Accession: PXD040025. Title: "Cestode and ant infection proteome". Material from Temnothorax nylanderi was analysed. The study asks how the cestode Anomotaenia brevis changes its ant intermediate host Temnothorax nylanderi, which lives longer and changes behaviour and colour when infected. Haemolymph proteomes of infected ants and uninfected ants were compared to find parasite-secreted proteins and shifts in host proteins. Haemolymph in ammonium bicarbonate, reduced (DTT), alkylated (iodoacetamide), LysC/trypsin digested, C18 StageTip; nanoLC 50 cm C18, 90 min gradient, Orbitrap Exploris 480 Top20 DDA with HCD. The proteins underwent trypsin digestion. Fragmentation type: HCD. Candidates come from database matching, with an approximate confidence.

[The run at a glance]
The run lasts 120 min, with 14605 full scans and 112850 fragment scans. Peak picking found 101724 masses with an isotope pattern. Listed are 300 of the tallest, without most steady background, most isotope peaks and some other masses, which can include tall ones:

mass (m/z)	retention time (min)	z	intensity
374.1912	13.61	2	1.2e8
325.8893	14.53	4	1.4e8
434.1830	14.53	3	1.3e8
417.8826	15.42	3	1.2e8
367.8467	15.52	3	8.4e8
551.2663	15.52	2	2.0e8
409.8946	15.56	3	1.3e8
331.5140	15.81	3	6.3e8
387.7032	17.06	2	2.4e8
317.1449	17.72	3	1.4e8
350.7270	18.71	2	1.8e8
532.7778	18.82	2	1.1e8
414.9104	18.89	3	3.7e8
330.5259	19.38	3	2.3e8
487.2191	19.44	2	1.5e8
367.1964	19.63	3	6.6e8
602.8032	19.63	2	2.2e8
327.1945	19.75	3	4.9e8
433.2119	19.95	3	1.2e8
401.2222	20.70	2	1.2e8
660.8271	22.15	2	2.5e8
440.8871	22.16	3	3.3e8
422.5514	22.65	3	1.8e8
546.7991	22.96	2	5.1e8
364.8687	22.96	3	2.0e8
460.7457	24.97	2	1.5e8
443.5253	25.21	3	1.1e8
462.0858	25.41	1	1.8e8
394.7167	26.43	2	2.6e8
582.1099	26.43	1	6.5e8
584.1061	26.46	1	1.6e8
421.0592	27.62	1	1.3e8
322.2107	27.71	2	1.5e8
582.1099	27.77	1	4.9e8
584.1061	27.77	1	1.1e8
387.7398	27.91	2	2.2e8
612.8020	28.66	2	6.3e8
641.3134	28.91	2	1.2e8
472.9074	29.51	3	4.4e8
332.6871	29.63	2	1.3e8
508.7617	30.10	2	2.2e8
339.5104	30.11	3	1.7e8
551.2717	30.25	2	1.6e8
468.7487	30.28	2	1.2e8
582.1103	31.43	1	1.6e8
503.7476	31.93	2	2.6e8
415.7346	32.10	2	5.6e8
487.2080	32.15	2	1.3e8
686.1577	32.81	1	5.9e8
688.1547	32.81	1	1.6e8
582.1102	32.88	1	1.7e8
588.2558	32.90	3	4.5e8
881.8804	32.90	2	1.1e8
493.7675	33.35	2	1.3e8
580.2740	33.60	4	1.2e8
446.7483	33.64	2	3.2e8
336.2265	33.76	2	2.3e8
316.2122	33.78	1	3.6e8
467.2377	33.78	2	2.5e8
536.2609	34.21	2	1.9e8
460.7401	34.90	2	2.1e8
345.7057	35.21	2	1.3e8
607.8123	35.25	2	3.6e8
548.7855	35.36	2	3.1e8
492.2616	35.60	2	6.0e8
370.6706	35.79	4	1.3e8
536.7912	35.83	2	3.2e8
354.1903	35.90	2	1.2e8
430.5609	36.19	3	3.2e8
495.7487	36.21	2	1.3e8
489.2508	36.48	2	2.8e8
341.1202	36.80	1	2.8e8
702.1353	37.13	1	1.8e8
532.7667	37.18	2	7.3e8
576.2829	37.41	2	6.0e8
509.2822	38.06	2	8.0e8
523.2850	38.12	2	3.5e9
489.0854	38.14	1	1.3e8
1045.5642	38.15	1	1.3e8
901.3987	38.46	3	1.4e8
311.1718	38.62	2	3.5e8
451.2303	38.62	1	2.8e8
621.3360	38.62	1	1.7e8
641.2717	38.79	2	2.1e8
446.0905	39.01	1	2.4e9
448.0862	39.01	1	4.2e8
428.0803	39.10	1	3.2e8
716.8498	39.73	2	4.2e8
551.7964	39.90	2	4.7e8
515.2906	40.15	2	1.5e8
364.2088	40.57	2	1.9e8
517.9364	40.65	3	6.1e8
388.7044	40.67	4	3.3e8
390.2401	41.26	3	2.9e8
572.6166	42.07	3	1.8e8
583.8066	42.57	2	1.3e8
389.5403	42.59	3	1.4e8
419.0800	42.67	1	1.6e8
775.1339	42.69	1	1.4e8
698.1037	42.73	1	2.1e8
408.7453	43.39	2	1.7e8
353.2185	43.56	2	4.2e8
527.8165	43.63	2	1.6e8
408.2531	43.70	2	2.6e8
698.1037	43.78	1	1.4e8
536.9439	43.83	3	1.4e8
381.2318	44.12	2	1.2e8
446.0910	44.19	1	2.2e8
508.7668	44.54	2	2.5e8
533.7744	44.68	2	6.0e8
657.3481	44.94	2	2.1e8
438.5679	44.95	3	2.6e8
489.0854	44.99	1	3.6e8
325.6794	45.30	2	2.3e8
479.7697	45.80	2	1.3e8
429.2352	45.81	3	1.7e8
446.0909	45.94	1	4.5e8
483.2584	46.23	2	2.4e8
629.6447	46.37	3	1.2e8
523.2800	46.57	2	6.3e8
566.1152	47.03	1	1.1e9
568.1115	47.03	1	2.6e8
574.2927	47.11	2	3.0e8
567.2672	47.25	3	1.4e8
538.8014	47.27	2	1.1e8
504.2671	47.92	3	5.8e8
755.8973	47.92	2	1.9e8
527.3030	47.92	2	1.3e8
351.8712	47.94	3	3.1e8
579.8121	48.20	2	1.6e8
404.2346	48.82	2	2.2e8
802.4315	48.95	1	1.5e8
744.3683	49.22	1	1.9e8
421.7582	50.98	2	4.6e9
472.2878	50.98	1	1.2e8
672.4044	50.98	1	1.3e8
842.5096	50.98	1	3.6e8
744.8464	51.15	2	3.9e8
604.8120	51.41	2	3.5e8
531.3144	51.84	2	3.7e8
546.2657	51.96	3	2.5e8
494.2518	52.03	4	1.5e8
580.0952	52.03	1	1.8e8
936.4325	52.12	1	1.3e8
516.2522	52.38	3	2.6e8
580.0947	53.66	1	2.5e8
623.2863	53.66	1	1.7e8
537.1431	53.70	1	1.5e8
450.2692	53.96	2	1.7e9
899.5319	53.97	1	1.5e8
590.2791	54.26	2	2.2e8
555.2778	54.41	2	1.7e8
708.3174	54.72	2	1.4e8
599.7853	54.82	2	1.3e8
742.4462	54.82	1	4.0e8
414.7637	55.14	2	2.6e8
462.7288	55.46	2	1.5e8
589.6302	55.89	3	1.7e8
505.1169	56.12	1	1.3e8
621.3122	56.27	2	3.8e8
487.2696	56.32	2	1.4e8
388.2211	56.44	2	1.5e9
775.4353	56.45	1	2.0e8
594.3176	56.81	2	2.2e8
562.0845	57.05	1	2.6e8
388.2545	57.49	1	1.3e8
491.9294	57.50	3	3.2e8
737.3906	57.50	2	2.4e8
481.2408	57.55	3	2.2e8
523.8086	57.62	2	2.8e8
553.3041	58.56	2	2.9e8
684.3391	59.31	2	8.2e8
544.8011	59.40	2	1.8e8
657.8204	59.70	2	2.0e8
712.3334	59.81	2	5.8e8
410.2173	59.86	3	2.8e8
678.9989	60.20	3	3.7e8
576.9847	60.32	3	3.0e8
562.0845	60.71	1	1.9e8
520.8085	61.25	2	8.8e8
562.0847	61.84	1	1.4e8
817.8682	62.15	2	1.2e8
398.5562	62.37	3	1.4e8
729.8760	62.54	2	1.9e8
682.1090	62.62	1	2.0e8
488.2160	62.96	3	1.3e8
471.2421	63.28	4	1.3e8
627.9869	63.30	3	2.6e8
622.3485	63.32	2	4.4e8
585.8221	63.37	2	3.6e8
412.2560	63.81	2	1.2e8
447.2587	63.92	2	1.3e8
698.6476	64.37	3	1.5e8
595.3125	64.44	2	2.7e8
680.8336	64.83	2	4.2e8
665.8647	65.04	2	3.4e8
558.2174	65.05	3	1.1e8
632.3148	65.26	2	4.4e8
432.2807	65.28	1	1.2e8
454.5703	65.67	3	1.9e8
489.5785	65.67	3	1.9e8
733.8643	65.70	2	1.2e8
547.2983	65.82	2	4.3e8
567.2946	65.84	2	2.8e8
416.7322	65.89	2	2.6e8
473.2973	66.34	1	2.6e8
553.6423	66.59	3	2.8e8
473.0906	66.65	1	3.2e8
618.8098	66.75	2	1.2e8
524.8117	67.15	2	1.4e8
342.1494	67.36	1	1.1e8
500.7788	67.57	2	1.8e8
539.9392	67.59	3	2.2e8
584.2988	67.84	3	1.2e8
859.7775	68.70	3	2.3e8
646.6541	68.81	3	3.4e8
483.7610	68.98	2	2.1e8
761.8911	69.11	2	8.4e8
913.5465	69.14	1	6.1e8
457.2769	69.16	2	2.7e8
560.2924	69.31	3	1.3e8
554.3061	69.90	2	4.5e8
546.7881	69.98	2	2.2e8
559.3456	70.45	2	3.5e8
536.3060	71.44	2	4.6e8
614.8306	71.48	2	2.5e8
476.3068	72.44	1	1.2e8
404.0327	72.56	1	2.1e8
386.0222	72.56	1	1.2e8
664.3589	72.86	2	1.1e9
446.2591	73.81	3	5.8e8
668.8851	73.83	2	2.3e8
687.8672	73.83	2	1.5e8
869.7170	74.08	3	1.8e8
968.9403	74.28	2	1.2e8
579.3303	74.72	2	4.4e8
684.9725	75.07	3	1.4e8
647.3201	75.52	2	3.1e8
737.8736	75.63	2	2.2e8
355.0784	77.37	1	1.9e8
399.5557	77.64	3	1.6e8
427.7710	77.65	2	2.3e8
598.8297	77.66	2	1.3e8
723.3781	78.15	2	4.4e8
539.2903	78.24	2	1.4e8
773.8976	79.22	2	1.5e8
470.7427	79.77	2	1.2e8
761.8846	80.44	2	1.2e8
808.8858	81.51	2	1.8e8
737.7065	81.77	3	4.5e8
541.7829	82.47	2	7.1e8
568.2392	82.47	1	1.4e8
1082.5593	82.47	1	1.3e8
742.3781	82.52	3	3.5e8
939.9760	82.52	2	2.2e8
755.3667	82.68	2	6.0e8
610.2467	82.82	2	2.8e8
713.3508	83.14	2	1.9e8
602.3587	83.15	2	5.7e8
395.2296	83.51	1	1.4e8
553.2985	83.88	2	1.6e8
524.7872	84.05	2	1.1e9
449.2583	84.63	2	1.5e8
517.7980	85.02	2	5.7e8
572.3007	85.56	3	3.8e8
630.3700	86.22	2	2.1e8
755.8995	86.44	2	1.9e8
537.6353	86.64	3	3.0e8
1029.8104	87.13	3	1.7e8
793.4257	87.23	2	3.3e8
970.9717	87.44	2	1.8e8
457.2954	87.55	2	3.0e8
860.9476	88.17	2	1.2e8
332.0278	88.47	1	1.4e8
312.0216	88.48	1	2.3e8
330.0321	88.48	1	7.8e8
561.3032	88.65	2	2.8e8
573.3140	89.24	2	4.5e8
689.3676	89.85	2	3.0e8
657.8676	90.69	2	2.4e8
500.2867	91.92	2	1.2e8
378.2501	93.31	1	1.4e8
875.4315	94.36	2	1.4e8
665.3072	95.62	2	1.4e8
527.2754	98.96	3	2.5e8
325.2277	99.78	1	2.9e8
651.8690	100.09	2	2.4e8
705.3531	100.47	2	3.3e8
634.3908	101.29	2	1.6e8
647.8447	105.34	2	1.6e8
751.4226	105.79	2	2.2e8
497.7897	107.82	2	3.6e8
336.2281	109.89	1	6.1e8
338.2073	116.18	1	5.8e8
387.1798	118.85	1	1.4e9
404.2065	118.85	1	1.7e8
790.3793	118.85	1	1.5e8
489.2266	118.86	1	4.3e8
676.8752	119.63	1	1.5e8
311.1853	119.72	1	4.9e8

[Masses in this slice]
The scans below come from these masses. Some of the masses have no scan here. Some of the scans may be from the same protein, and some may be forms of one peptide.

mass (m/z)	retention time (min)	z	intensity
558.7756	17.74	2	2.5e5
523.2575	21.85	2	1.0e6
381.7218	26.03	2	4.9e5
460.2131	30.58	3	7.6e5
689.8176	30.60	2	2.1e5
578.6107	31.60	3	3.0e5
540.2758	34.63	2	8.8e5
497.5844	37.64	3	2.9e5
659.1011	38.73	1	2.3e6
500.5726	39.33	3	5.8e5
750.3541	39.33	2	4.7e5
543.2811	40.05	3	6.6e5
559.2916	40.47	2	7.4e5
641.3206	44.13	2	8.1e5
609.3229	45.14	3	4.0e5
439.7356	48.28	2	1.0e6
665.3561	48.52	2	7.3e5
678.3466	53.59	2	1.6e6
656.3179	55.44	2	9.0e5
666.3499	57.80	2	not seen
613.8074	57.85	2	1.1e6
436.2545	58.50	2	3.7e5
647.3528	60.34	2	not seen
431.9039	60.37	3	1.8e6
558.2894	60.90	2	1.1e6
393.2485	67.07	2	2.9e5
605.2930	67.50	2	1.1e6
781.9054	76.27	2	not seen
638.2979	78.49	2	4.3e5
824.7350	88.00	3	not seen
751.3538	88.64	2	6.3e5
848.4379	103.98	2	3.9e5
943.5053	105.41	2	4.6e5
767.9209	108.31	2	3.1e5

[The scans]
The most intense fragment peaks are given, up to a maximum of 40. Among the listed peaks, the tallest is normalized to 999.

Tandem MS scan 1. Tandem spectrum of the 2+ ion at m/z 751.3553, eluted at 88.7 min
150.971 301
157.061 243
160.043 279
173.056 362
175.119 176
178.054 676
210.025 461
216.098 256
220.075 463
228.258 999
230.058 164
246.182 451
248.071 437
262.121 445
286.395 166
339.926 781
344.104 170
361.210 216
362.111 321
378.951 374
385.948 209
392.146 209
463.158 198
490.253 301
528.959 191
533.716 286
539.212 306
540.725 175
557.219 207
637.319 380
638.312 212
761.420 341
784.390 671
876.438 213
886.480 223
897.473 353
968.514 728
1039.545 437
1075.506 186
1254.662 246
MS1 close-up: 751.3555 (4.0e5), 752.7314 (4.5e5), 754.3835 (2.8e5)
Peak labels: y_2 at 246.182; y_3 at 361.210; y_4 at 490.253; y_5 at 637.319; y_6 at 784.390; y_7 at 897.473; y_8 at 968.514; y_9 at 1039.545; b_2 at 248.071; b_3 at 362.111; b_4 at 463.158; b_2-H2O at 230.058; b_3-H2O at 344.104; a_2 at 220.075; internal FED at 392.146; internal FFED at 539.212
Matches:
- C(+57.02)SNTAAIFFEDVK [0.99]

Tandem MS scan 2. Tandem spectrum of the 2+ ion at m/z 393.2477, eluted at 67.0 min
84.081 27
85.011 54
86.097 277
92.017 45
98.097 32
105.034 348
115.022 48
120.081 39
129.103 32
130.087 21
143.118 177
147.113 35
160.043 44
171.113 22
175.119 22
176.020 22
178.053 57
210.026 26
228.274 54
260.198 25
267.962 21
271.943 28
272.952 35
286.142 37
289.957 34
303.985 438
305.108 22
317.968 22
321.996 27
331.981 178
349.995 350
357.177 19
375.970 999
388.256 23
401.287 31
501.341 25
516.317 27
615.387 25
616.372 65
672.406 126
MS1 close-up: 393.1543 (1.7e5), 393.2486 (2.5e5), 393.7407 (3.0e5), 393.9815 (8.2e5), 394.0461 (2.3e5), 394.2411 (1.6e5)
Peak labels: y_1 at 175.119; y_3 at 401.287; y_5 at 615.387; y_6 at 672.406; b_2 at 171.113; b_3 at 286.142; a_2 at 143.118; imm(L/I) at 86.097
Matches:
- LGDVILR [0.95]

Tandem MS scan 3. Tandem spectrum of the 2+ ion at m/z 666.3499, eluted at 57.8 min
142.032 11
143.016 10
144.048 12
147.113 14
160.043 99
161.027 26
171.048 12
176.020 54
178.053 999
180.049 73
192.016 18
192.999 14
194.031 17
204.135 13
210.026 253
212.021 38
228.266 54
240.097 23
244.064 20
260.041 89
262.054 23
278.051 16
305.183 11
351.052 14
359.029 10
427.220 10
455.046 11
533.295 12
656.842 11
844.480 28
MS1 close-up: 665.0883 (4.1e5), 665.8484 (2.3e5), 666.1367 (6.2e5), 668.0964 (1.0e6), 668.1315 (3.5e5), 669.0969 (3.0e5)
Peak labels: y_1 at 147.113; y_2 at 204.135; y_3 at 305.183; y_5 at 533.295; y_8 at 844.480; b_2-NH3 at 240.097; p-H2O^2+ at 656.842
Matches:
- QQETPTIDITGK picked at isotope +1 [0.90]

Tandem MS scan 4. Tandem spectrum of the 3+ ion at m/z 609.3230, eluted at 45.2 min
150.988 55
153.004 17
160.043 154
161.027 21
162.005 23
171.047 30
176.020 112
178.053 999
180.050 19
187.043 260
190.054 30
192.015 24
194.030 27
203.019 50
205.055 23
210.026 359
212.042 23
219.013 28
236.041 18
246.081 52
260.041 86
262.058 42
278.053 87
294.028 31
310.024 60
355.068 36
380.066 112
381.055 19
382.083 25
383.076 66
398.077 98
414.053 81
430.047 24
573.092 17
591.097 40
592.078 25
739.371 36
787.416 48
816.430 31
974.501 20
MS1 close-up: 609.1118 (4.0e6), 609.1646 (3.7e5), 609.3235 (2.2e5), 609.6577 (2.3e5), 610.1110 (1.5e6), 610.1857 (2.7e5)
Peak labels: y_7 at 816.430; y_9 at 974.501; b_7 at 739.371
Matches:
- RVEPEAGLSASQQNLAR [0.60]

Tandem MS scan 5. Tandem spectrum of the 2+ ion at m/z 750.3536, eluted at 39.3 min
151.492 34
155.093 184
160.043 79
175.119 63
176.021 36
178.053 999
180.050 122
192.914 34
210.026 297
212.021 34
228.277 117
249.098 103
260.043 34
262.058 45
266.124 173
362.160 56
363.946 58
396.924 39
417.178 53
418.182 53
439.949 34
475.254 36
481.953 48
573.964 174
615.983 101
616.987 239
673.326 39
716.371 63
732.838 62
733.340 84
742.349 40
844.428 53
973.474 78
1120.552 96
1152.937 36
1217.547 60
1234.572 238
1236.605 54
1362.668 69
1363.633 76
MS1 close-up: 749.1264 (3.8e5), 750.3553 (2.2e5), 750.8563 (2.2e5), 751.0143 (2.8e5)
Peak labels: y_1 at 175.119; y_6 at 716.371; y_7 at 844.428; y_8 at 973.474; y_9 at 1120.552; y_10 at 1234.572; b_2 at 266.124; y_10-NH3 at 1217.547; b_2-NH3 at 249.098; b_3-H2O at 362.160
Matches:
- HQNFEQELNANR [0.99]

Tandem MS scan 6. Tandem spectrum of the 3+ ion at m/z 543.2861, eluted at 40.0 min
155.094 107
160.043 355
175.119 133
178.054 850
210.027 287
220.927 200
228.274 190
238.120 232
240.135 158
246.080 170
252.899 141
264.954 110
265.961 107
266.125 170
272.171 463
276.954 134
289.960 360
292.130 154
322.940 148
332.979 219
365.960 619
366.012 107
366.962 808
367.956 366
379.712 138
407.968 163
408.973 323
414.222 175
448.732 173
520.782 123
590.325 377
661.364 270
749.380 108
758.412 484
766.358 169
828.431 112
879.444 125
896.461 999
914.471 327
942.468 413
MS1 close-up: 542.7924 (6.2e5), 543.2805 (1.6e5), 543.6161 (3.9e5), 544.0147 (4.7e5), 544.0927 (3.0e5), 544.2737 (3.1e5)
Peak labels: y_1 at 175.119; y_2 at 272.171; y_6 at 766.358; y_7 at 879.444; b_2 at 266.125
Matches:
- HQAVLAEINNHEPR [0.90]

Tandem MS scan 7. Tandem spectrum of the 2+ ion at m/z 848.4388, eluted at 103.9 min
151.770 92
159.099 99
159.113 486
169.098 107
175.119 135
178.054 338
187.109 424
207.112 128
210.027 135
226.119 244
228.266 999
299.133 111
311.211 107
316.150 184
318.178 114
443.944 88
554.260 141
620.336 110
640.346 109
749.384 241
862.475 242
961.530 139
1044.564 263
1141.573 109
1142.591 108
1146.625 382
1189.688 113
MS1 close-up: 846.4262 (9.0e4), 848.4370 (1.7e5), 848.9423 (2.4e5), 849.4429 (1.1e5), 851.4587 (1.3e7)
Peak labels: y_5 at 620.336; y_6 at 749.384; y_7 at 862.475; y_8 at 961.530; y_10 at 1146.625; b_2 at 187.109; b_3 at 316.150; b_2-H2O at 169.098; a_2 at 159.113
Matches:
- SVESFGQVIESC(+57.02)LIK [0.98]

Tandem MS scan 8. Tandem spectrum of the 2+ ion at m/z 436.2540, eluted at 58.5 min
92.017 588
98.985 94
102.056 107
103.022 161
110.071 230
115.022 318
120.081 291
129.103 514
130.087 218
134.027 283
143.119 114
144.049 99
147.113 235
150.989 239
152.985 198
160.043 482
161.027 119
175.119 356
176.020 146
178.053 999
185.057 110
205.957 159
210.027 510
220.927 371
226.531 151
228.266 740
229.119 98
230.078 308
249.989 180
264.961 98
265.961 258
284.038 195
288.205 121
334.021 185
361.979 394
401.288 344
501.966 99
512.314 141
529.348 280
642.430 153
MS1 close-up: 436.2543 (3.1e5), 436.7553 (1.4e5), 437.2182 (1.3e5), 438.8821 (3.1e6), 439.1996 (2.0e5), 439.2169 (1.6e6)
Peak labels: y_1 at 175.119; y_2 at 288.205; y_3 at 401.288; y_4 at 529.348; y_5 at 642.430; b_2 at 230.078
Matches:
- DNIQILR [0.98]

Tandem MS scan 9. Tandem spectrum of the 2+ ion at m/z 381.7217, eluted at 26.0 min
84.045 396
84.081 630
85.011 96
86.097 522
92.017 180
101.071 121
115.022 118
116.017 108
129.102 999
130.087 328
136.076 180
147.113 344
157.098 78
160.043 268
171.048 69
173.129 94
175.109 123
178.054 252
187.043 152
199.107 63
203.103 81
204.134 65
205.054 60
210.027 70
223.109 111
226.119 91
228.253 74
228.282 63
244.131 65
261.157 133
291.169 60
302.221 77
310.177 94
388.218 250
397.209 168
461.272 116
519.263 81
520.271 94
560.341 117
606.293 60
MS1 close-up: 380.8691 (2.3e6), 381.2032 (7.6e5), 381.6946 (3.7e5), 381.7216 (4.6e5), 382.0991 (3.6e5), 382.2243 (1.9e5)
Peak labels: y_1 at 147.113; y_2 at 261.157; y_4 at 461.272; y_5 at 560.341; b_2 at 203.103; y_1-H2O at 129.102; y_1-NH3 at 130.087; y_2-NH3 at 244.131; a_2 at 175.109; imm(K-NH3) at 84.081; imm(L/I) at 86.097
Matches:
- TTVSLNK [0.70]

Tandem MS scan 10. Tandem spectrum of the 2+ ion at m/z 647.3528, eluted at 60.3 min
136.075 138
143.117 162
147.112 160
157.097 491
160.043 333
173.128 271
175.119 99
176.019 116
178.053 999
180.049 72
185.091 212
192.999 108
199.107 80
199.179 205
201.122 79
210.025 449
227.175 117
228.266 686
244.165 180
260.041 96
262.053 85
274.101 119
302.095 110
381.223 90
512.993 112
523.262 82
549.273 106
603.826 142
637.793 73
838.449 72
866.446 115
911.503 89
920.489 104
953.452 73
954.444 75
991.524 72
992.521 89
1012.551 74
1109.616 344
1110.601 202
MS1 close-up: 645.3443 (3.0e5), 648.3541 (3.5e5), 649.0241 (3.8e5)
Peak labels: y_1 at 147.112; y_2 at 244.165; y_3 at 381.223; y_8 at 911.503; y_9 at 1012.551; y_10 at 1109.616; y_11^2+ at 603.826; b_2 at 185.091; a_2 at 157.097
Matches:
- SPPTFGNLVHPK [0.99]

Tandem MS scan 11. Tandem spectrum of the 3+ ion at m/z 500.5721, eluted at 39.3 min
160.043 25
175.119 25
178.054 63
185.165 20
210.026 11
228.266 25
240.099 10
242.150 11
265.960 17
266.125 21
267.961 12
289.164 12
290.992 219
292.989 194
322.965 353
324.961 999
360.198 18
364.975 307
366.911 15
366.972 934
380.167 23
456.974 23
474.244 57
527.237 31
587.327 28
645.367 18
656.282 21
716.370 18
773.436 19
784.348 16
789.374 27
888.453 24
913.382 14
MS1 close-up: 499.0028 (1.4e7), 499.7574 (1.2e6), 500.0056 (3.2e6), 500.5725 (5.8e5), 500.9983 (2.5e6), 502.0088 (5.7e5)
Same neutral mass as scan 5, in a different charge state and at about the same time. The peaks in common include that scan's b_2, y_1 and y_6.
Peak labels: y_1 at 175.119; y_2 at 289.164; y_3 at 360.198; y_4 at 474.244; y_5 at 587.327; y_6 at 716.370; b_2 at 266.125; b_3 at 380.167; b_4 at 527.237; b_5 at 656.282; b_6 at 784.348; b_7 at 913.382
Matches:
- HQNFEQELNANR [0.90]

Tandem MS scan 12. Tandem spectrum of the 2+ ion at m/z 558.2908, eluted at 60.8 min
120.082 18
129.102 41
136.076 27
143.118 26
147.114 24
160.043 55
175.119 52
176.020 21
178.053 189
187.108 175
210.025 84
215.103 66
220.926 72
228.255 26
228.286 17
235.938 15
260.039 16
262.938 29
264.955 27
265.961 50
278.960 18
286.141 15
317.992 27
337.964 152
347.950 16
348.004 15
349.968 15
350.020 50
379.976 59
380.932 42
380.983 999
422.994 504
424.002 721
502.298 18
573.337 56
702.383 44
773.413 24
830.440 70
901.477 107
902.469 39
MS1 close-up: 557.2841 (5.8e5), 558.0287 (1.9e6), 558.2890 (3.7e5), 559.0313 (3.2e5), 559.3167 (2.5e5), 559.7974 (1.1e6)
Peak labels: y_1 at 175.119; y_4 at 502.298; y_5 at 573.337; y_6 at 702.383; y_7 at 773.413; y_8 at 830.440; y_9 at 901.477; b_2 at 215.103; b_3 at 286.141; a_2 at 187.108
Matches:
- DVAGAEALVDR [0.99]

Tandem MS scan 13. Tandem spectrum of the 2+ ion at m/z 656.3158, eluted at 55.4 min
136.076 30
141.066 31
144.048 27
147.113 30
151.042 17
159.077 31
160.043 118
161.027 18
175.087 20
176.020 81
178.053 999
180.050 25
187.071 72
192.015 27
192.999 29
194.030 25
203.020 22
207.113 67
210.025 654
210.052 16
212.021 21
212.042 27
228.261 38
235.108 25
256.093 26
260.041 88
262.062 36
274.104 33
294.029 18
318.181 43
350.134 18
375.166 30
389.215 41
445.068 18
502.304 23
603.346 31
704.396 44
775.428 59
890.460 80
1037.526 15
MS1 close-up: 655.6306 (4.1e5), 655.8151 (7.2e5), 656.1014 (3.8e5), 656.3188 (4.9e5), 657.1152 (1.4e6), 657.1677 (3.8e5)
Peak labels: y_1 at 147.113; y_3 at 318.181; y_4 at 389.215; y_5 at 502.304; y_6 at 603.346; y_7 at 704.396; y_8 at 775.428; y_9 at 890.460; y_10 at 1037.526; b_2 at 187.071; b_3 at 274.104; b_3-H2O at 256.093; a_2 at 159.077
Matches:
- ADSFDATTLAGNK picked at isotope +1 [0.99]

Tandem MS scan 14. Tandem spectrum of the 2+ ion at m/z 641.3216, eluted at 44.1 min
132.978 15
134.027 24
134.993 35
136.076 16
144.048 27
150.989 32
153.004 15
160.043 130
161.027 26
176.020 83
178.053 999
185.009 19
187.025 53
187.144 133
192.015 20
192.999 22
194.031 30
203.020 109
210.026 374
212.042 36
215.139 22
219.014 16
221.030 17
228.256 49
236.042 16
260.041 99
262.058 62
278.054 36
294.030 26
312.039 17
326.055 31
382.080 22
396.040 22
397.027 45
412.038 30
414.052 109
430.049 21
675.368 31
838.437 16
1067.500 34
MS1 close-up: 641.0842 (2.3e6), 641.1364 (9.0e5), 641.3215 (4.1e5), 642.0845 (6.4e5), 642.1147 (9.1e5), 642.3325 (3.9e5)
Peak labels: y_6 at 675.368; y_7 at 838.437; y_9 at 1067.500; b_2 at 215.139; a_2 at 187.144; imm(Y) at 136.076
Matches:
- TLDNYGTIQEK [0.90]

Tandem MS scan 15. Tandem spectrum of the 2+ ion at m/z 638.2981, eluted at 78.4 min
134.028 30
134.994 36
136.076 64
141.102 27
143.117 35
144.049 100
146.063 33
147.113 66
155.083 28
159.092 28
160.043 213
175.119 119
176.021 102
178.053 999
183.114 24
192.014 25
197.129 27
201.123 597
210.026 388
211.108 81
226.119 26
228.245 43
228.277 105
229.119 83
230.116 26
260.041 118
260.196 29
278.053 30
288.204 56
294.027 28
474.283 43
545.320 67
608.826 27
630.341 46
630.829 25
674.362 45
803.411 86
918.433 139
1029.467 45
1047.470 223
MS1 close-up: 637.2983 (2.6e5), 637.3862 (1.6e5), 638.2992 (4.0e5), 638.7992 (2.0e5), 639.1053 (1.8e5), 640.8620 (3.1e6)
Peak labels: y_1 at 175.119; y_2 at 288.204; y_3 at 474.283; y_4 at 545.320; y_5 at 674.362; y_6 at 803.411; y_7 at 918.433; y_8 at 1047.470; b_2 at 229.119; y_8-H2O at 1029.467; b_2-H2O at 211.108; a_2 at 201.123; imm(W) at 159.092
Matches:
- DIEDEEAWIR [0.99]

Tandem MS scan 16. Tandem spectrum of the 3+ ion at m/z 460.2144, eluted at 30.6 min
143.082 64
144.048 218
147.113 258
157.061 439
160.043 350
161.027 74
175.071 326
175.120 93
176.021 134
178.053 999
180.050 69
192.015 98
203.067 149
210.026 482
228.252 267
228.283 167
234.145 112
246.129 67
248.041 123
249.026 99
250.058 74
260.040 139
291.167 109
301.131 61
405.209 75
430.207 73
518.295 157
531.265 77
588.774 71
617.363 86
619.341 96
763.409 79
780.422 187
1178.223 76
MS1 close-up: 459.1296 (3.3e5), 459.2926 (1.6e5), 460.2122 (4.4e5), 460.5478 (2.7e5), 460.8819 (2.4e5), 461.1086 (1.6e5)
Peak labels: y_1 at 147.113; y_2 at 234.145; y_3 at 291.167; y_4 at 405.209; y_5 at 518.295; y_6 at 617.363; y_7 at 780.422; b_2 at 203.067; y_7-NH3 at 763.409; a_2 at 175.071
Matches:
- SDDGSHYVLNGSK [0.99]

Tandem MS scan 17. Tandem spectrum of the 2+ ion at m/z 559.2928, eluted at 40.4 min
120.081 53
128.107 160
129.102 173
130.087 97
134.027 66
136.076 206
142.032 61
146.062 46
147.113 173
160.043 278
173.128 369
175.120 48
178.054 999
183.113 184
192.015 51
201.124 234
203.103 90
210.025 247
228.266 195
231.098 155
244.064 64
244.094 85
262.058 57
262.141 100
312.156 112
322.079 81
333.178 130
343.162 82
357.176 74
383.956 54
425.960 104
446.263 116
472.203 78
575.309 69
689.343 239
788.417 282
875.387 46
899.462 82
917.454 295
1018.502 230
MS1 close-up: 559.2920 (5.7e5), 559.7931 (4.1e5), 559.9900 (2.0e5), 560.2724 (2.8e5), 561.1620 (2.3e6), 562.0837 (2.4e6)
Peak labels: y_1 at 147.113; y_2 at 262.141; y_3 at 333.178; y_4 at 446.263; y_5 at 575.309; y_6 at 689.343; y_7 at 788.417; y_8 at 917.454; y_9 at 1018.502; b_2 at 201.124; y_1-H2O at 129.102; y_1-NH3 at 130.087; b_2-H2O at 183.113; b_3-H2O at 312.156; a_2 at 173.128; internal TE-CO at 203.103; internal TE at 231.098; internal NE at 244.094; internal EVN at 343.162; internal NEL at 357.176; internal EVNE at 472.203
Matches:
- VTEVNELADK [0.99]

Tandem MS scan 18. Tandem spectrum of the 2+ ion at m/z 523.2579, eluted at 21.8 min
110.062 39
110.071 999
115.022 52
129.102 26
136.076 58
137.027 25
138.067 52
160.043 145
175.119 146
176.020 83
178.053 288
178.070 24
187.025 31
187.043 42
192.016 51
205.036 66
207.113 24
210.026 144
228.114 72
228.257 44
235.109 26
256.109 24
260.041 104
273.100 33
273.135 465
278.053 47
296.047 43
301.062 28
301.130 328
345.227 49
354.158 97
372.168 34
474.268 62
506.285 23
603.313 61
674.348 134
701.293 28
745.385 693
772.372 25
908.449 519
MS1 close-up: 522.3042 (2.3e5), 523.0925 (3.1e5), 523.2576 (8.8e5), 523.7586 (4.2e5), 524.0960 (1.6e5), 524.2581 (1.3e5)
Peak labels: y_1 at 175.119; y_3 at 345.227; y_4 at 474.268; y_5 at 603.313; y_6 at 674.348; y_7 at 745.385; y_8 at 908.449; b_2 at 301.130; b_3 at 372.168; b_6 at 701.293; b_3-H2O at 354.158; a_2 at 273.135; internal YA-CO at 207.113; internal YA at 235.109; imm(H) at 110.071; imm(Y) at 136.076
Matches:
- HYAAEEVAR [0.99]

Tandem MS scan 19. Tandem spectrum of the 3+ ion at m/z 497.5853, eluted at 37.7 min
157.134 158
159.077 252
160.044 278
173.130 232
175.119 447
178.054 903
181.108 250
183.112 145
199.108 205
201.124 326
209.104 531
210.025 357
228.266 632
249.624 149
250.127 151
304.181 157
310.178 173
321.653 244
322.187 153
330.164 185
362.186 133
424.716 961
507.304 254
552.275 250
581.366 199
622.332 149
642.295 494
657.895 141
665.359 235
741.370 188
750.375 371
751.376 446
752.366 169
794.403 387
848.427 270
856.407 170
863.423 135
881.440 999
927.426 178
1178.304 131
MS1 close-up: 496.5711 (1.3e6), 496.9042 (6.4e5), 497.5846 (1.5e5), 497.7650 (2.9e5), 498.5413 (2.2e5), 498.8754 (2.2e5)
Peak labels: y_1 at 175.119; y_4^2+ at 249.624; y_6 at 642.295; y_6^2+ at 321.653; y_7 at 741.370; y_8 at 856.407; y_9 at 927.426; b_2 at 209.104; b_3 at 322.187; b_7 at 750.375; y_7-H2O^2+ at 362.186; b_3-H2O at 304.181; a_2 at 181.108
Matches:
- HALLEADVGSHADR [0.99]

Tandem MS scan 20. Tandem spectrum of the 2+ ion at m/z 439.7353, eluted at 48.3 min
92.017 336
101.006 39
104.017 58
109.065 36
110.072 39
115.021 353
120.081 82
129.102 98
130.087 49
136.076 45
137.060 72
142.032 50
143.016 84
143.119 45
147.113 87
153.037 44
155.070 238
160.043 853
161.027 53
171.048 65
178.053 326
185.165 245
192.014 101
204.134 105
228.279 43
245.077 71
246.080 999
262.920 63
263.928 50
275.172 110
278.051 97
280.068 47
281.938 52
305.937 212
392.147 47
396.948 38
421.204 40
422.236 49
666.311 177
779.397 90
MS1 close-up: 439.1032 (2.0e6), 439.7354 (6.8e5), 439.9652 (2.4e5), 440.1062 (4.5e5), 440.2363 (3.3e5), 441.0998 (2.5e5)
Peak labels: y_1 at 147.113; y_2 at 204.134; y_3 at 275.172; y_4 at 422.236; y_6 at 666.311; y_7 at 779.397; y_1-H2O at 129.102; y_1-NH3 at 130.087; a_2 at 185.165; imm(F) at 120.081
Matches:
- VLDEFAGK [0.99]

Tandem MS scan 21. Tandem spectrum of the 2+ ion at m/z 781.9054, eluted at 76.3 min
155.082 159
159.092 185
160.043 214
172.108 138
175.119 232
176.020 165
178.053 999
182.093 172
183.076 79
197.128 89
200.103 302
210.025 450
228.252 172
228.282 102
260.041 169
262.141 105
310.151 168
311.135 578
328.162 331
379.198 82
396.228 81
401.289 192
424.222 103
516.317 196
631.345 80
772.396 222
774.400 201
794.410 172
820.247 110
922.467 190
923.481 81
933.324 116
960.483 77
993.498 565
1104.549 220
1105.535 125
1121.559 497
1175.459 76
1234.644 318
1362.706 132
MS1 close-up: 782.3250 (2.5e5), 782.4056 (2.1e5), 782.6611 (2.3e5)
Peak labels: y_1 at 175.119; y_3 at 401.289; y_4 at 516.317; y_5 at 631.345; y_6 at 794.410; y_7 at 922.467; y_8 at 993.498; y_9 at 1121.559; y_10 at 1234.644; y_11 at 1362.706; b_2 at 200.103; b_3 at 328.162; y_9-NH3 at 1104.549; b_2-H2O at 182.093; b_2-NH3 at 183.076; b_3-H2O at 310.151; b_3-NH3 at 311.135; b_4-NH3 at 424.222; a_2 at 172.108; p-H2O^2+ at 772.396
Matches:
- QAQIQAQYDDLLR picked at isotope +1 [0.99]

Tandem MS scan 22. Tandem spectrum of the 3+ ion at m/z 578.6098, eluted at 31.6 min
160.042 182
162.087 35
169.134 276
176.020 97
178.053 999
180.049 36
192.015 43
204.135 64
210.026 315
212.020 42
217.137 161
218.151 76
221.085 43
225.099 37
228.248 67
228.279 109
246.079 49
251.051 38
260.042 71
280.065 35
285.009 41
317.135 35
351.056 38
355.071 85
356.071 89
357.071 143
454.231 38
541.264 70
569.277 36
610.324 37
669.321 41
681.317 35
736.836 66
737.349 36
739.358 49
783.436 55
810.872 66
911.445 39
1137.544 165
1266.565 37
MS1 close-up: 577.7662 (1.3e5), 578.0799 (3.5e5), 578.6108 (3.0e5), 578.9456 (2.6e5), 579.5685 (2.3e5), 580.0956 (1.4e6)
Peak labels: y_2 at 218.151; y_5 at 610.324; y_6 at 739.358; y_8 at 911.445; y_10 at 1137.544; y_10^2+ at 569.277; y_12^2+ at 681.317; y_14^2+ at 810.872; y_13-NH3^2+ at 736.836; a_2 at 217.137
Matches:
- LMQSHPETAEQTYAK [0.99]

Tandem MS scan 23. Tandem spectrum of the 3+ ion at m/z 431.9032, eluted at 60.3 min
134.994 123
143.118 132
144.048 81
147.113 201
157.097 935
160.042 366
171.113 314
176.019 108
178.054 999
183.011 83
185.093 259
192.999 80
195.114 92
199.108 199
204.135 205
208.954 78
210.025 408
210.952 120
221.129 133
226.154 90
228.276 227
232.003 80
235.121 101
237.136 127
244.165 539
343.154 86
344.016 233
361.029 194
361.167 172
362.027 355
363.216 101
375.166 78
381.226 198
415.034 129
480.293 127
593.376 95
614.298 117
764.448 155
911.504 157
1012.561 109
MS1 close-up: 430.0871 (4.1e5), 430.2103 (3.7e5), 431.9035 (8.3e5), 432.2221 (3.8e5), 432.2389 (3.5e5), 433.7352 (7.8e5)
Same neutral mass as scan 10, in a different charge state and at about the same time. Recurring here: scan 10's b_2, y_1, y_2, y_3, y_8 and y_9.
Peak labels: y_1 at 147.113; y_2 at 244.165; y_3 at 381.226; y_4 at 480.293; y_5 at 593.376; y_7 at 764.448; y_8 at 911.504; y_9 at 1012.561; b_2 at 185.093; y_2-H2O at 226.154; y_3-H2O at 363.216; a_2 at 157.097; internal PPTFGN at 614.298
Matches:
- SPPTFGNLVHPK [0.99]

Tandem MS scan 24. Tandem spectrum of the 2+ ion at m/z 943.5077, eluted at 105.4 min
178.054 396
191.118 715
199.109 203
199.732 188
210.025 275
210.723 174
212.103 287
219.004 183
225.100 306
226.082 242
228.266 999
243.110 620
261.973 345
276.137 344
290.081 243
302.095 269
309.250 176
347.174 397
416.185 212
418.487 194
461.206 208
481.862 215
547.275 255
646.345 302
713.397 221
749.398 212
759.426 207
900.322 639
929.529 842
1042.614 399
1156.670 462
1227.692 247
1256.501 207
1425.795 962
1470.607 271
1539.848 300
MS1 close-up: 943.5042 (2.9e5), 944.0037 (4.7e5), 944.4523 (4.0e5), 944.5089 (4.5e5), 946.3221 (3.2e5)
Peak labels: y_5 at 547.275; y_6 at 646.345; y_7 at 759.426; y_9 at 929.529; y_10 at 1042.614; y_11 at 1156.670; y_12 at 1227.692; y_14 at 1425.795; y_14^2+ at 713.397; y_15 at 1539.848; b_3 at 347.174; b_4 at 461.206; a_2 at 191.118; internal PT at 199.109; internal NP at 212.103; internal QN at 243.110; internal FQ at 276.137
Matches:
- AFQNPTANLGLIVEEAAK [0.99]

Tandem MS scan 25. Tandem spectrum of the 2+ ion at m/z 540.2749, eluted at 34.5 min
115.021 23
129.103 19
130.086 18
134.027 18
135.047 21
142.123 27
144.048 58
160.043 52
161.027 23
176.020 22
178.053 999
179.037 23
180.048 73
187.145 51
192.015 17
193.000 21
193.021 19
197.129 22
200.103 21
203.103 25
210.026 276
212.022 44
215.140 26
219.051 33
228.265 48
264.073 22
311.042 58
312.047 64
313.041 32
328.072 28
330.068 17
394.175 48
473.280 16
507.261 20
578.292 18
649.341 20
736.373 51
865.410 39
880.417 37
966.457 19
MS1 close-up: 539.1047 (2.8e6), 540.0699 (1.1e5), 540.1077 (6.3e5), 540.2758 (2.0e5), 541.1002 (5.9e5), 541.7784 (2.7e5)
Peak labels: y_3 at 394.175; y_4 at 507.261; y_5 at 578.292; y_6 at 649.341; y_7 at 736.373; y_8 at 865.410; y_9 at 966.457; b_2 at 215.140; y_1-H2O at 129.103; y_1-NH3 at 130.086; b_2-H2O at 197.129; a_2 at 187.145
Matches:
- LTESAALC(+57.02)SK [0.90]

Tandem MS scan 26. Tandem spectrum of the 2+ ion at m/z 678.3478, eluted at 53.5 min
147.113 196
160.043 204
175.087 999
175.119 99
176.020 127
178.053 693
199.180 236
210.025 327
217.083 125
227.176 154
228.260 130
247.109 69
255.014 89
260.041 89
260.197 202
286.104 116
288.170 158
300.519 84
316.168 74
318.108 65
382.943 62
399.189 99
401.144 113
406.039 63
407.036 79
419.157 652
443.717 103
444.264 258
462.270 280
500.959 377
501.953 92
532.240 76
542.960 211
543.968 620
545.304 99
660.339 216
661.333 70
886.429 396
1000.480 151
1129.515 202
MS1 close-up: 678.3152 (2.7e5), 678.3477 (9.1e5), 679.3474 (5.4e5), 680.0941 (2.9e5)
Peak labels: y_1 at 175.119; y_4 at 545.304; y_5 at 660.339; y_7 at 886.429; y_7^2+ at 443.717; y_8 at 1000.480; y_9 at 1129.515; b_2 at 227.176; a_2 at 199.180
Matches:
- ILENPEDIQER [0.99]

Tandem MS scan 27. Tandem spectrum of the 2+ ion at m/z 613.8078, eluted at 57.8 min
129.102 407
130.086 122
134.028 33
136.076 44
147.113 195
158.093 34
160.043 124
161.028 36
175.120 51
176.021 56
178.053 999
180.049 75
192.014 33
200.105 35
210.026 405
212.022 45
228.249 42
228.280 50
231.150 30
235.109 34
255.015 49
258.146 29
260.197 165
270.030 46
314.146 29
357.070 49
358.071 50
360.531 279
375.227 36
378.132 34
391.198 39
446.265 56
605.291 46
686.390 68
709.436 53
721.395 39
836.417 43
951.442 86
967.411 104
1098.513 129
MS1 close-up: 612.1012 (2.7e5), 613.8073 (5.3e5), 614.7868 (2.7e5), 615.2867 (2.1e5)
Peak labels: y_1 at 147.113; y_2 at 260.197; y_3 at 375.227; y_4 at 446.265; y_6 at 721.395; y_7 at 836.417; y_8 at 951.442; y_9 at 1098.513; b_3 at 391.198; b_8 at 967.411; y_1-H2O at 129.102; y_1-NH3 at 130.086; p-NH3^2+ at 605.291; internal FDD at 378.132
Matches:
- KFDDFQADLK [0.99]

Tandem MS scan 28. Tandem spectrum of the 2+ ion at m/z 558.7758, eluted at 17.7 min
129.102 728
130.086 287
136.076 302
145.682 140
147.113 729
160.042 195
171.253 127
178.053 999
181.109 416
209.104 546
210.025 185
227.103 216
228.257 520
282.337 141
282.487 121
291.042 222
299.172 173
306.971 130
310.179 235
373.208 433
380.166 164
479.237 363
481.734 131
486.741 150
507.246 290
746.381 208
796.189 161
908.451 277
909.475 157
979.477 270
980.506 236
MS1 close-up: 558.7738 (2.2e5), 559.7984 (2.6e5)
Peak labels: y_1 at 147.113; y_2 at 310.179; y_8 at 908.451; y_9 at 979.477; b_2 at 209.104; b_4 at 380.166; b_5 at 479.237; y_1-H2O at 129.102; y_1-NH3 at 130.086; y_9-NH3^2+ at 481.734; a_2 at 181.109; imm(Y) at 136.076
Matches:
- HAGNVQEAYK [0.99]

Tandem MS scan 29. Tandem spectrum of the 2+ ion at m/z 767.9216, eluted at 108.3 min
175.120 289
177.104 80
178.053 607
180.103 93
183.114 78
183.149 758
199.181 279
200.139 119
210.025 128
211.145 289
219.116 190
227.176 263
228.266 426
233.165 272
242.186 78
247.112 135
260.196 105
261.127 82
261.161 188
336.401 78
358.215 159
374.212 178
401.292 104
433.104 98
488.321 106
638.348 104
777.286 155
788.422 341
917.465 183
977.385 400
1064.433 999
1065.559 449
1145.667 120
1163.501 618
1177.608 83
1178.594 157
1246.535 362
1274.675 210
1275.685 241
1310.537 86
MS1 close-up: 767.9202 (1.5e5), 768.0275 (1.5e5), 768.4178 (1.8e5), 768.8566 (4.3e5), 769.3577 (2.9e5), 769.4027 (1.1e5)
Peak labels: y_1 at 175.120; y_3 at 401.292; y_7 at 788.422; y_8 at 917.465; y_10 at 1177.608; y_11 at 1274.675; b_2 at 261.161; b_3 at 358.215; a_2 at 233.165; y_11 13C at 1275.685
Matches:
- IFPIFEGTNDILR [0.75]

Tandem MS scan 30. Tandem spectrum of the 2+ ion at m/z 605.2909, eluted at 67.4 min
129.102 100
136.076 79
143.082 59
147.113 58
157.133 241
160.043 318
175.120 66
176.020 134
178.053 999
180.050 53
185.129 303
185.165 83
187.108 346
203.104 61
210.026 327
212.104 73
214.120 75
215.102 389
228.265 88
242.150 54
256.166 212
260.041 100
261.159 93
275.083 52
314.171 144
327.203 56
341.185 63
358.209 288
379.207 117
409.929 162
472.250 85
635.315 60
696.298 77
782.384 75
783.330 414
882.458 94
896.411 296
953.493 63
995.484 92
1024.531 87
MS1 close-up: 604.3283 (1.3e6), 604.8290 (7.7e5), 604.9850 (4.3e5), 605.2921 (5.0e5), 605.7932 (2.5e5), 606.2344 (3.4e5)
Peak labels: y_1 at 175.120; y_3 at 379.207; y_6 at 696.298; y_7 at 783.330; y_8 at 896.411; y_9 at 995.484; b_2 at 215.102; b_3 at 314.171; a_2 at 187.108
Matches:
- DVVLSSDDFGR [0.99]
Further peaks fit a co-eluting peptide: LAAAVFYNPNK (2+, m/z 604.33): y_1 at 147.113; b_2 at 185.129; b_3 at 256.166; y_2 at 261.159; b_4 at 327.203; y_3 at 358.209; y_4 at 472.250; y_5 at 635.315; y_6 at 782.384

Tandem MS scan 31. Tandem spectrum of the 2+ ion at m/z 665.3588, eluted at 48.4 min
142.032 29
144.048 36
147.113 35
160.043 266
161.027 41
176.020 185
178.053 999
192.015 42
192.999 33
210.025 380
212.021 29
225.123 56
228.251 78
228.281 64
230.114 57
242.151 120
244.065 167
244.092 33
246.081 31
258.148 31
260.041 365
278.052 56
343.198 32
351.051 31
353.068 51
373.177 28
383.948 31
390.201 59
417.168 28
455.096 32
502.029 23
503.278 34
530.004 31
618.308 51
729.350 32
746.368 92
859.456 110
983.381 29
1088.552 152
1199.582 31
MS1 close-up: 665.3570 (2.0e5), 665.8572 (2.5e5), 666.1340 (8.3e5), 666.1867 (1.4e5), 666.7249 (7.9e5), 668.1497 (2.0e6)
Peak labels: y_1 at 147.113; y_3 at 390.201; y_4 at 503.278; y_5 at 618.308; y_6 at 746.368; y_7 at 859.456; y_9 at 1088.552; b_2 at 242.151; b_3 at 343.198; y_2-H2O at 258.148; y_3-NH3 at 373.177; y_6-NH3 at 729.350; y_10-NH3 at 1199.582; b_2-NH3 at 225.123
Matches:
- IQTQIQDLNEK [0.90]

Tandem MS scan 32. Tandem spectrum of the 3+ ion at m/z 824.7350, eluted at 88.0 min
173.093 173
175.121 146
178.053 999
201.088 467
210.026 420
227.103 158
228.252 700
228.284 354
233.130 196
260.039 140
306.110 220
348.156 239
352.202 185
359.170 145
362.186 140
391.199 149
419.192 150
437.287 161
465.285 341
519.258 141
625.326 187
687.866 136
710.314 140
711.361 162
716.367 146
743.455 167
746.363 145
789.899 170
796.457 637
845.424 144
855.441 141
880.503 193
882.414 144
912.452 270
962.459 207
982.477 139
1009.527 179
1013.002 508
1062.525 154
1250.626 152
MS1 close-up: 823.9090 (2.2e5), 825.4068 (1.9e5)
Peak labels: y_1 at 175.121; y_6 at 743.455; y_7 at 880.503; y_8 at 1009.527; y_11^2+ at 687.866; y_12^2+ at 716.367; y_13^2+ at 789.899; y_16^2+ at 962.459; y_17^2+ at 1013.002; y_18^2+ at 1062.525; b_2 at 201.088; b_3 at 348.156; y_14-H2O^2+ at 845.424; a_2 at 173.093
Matches:
- EAFVTTDEFGHDLEHVEVLQR picked at isotope +1 [0.99]

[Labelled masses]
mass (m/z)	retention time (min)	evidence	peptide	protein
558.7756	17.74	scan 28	HAGNVQEAYK	N-alpha-acetyltransferase 15, NatA auxiliary subunit (A0A6J1QBR7)
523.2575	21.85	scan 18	HYAAEEVAR	Spectrin alpha chain isoform X2 (A0A6J1Q7A0)
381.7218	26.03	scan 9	TTVSLNK (uncertain)	Very long-chain specific acyl-CoA dehydrogenase, mitochondrial (A0A4S2KX10), if the peptide is right
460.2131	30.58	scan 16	SDDGSHYVLNGSK	Very long-chain specific acyl-CoA dehydrogenase, mitochondrial (A0A4S2KX10)
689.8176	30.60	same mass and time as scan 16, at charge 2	SDDGSHYVLNGSK	Very long-chain specific acyl-CoA dehydrogenase, mitochondrial (A0A4S2KX10)
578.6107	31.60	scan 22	LMQSHPETAEQTYAK	Spectrin alpha chain isoform X2 (A0A6J1Q7A0)
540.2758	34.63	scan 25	LTESAALC(+57.02)SK	Very long-chain specific acyl-CoA dehydrogenase, mitochondrial (A0A4S2KX10)
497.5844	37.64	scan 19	HALLEADVGSHADR	Spectrin alpha chain isoform X2 (A0A6J1Q7A0)
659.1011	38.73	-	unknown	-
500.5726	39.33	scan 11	HQNFEQELNANR	Spectrin alpha chain isoform X2 (A0A6J1Q7A0)
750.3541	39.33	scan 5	HQNFEQELNANR	Spectrin alpha chain isoform X2 (A0A6J1Q7A0)
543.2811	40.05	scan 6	HQAVLAEINNHEPR	Spectrin alpha chain isoform X2 (A0A6J1Q7A0)
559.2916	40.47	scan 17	VTEVNELADK	Spectrin alpha chain isoform X2 (A0A6J1Q7A0)
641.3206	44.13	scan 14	TLDNYGTIQEK	Very long-chain specific acyl-CoA dehydrogenase, mitochondrial (A0A4S2KX10)
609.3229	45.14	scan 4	RVEPEAGLSASQQNLAR (uncertain)	Spectrin alpha chain isoform X2 (A0A6J1Q7A0), if the peptide is right
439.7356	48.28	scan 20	VLDEFAGK	Spectrin alpha chain isoform X2 (A0A6J1Q7A0)
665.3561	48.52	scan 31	IQTQIQDLNEK	Spectrin alpha chain isoform X2 (A0A6J1Q7A0)
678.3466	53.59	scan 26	ILENPEDIQER	Spectrin alpha chain isoform X2 (A0A6J1Q7A0)
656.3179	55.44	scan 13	ADSFDATTLAGNK picked at isotope +1	Spectrin alpha chain isoform X2 (A0A6J1Q7A0)
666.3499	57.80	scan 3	QQETPTIDITGK picked at isotope +1	Spectrin alpha chain isoform X2 (A0A6J1Q7A0)
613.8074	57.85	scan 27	KFDDFQADLK	Spectrin alpha chain isoform X2 (A0A6J1Q7A0)
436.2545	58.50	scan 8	DNIQILR	N-alpha-acetyltransferase 15, NatA auxiliary subunit (A0A6J1QBR7)
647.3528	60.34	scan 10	SPPTFGNLVHPK	Very long-chain specific acyl-CoA dehydrogenase, mitochondrial (A0A4S2KX10)
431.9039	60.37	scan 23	SPPTFGNLVHPK	Very long-chain specific acyl-CoA dehydrogenase, mitochondrial (A0A4S2KX10)
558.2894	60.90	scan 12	DVAGAEALVDR	Spectrin alpha chain isoform X2 (A0A6J1Q7A0)
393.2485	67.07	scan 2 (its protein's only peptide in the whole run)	LGDVILR	Uncharacterized protein (A0A4S2JJA7) (rests on one peptide)
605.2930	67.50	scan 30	DVVLSSDDFGR	Spectrin alpha chain isoform X2 (A0A6J1Q7A0)
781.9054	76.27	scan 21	QAQIQAQYDDLLR picked at isotope +1	Spectrin alpha chain isoform X2 (A0A6J1Q7A0)
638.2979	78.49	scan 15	DIEDEEAWIR	Spectrin alpha chain isoform X2 (A0A6J1Q7A0)
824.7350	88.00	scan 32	EAFVTTDEFGHDLEHVEVLQR picked at isotope +1	Spectrin alpha chain isoform X2 (A0A6J1Q7A0)
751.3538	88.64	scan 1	C(+57.02)SNTAAIFFEDVK	Very long-chain specific acyl-CoA dehydrogenase, mitochondrial (A0A4S2KX10)
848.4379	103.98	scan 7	SVESFGQVIESC(+57.02)LIK	Very long-chain specific acyl-CoA dehydrogenase, mitochondrial (A0A4S2KX10)
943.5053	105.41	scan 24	AFQNPTANLGLIVEEAAK	Very long-chain specific acyl-CoA dehydrogenase, mitochondrial (A0A4S2KX10)
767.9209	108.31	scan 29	IFPIFEGTNDILR (uncertain)	Very long-chain specific acyl-CoA dehydrogenase, mitochondrial (A0A4S2KX10), if the peptide is right

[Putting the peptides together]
- Scans 1, 7, 10, 14, 16, 23, 24 and 25: 7 peptides of Very long-chain specific acyl-CoA dehydrogenase, mitochondrial (DBV15_02468, A0A4S2KX10, Temnothorax longispinosus). These scans cover residues 197-209, 266-278, 334-344, 452-469, 479-500 and 691-705 of its 796 residues. Scans 9 and 29 may belong here too.
- Scans 3, 5, 6, 11, 12, 13, 15, 17, 18, 19, 20, 21, 22, 26, 27, 30, 31 and 32: 17 peptides of Spectrin alpha chain isoform X2 (LOC112458600, A0A6J1Q7A0, Temnothorax curvispinosus). These scans cover residues 11-21, 172-192, 208-217, 278-288, 396-406, 418-430, 436-444, 529-536, 618-629, 724-737, 796-805, 830-843, 962-973, 1052-1064, 1118-1127, 1155-1165 and 1250-1264 of its 2433 residues. Scan 4 may belong here too.
- Scans 8 and 28: 2 peptides of N-alpha-acetyltransferase 15, NatA auxiliary subunit (LOC112459693, A0A6J1QBR7, Temnothorax curvispinosus). These scans cover residues 113-119 and 419-428 of its 853 residues.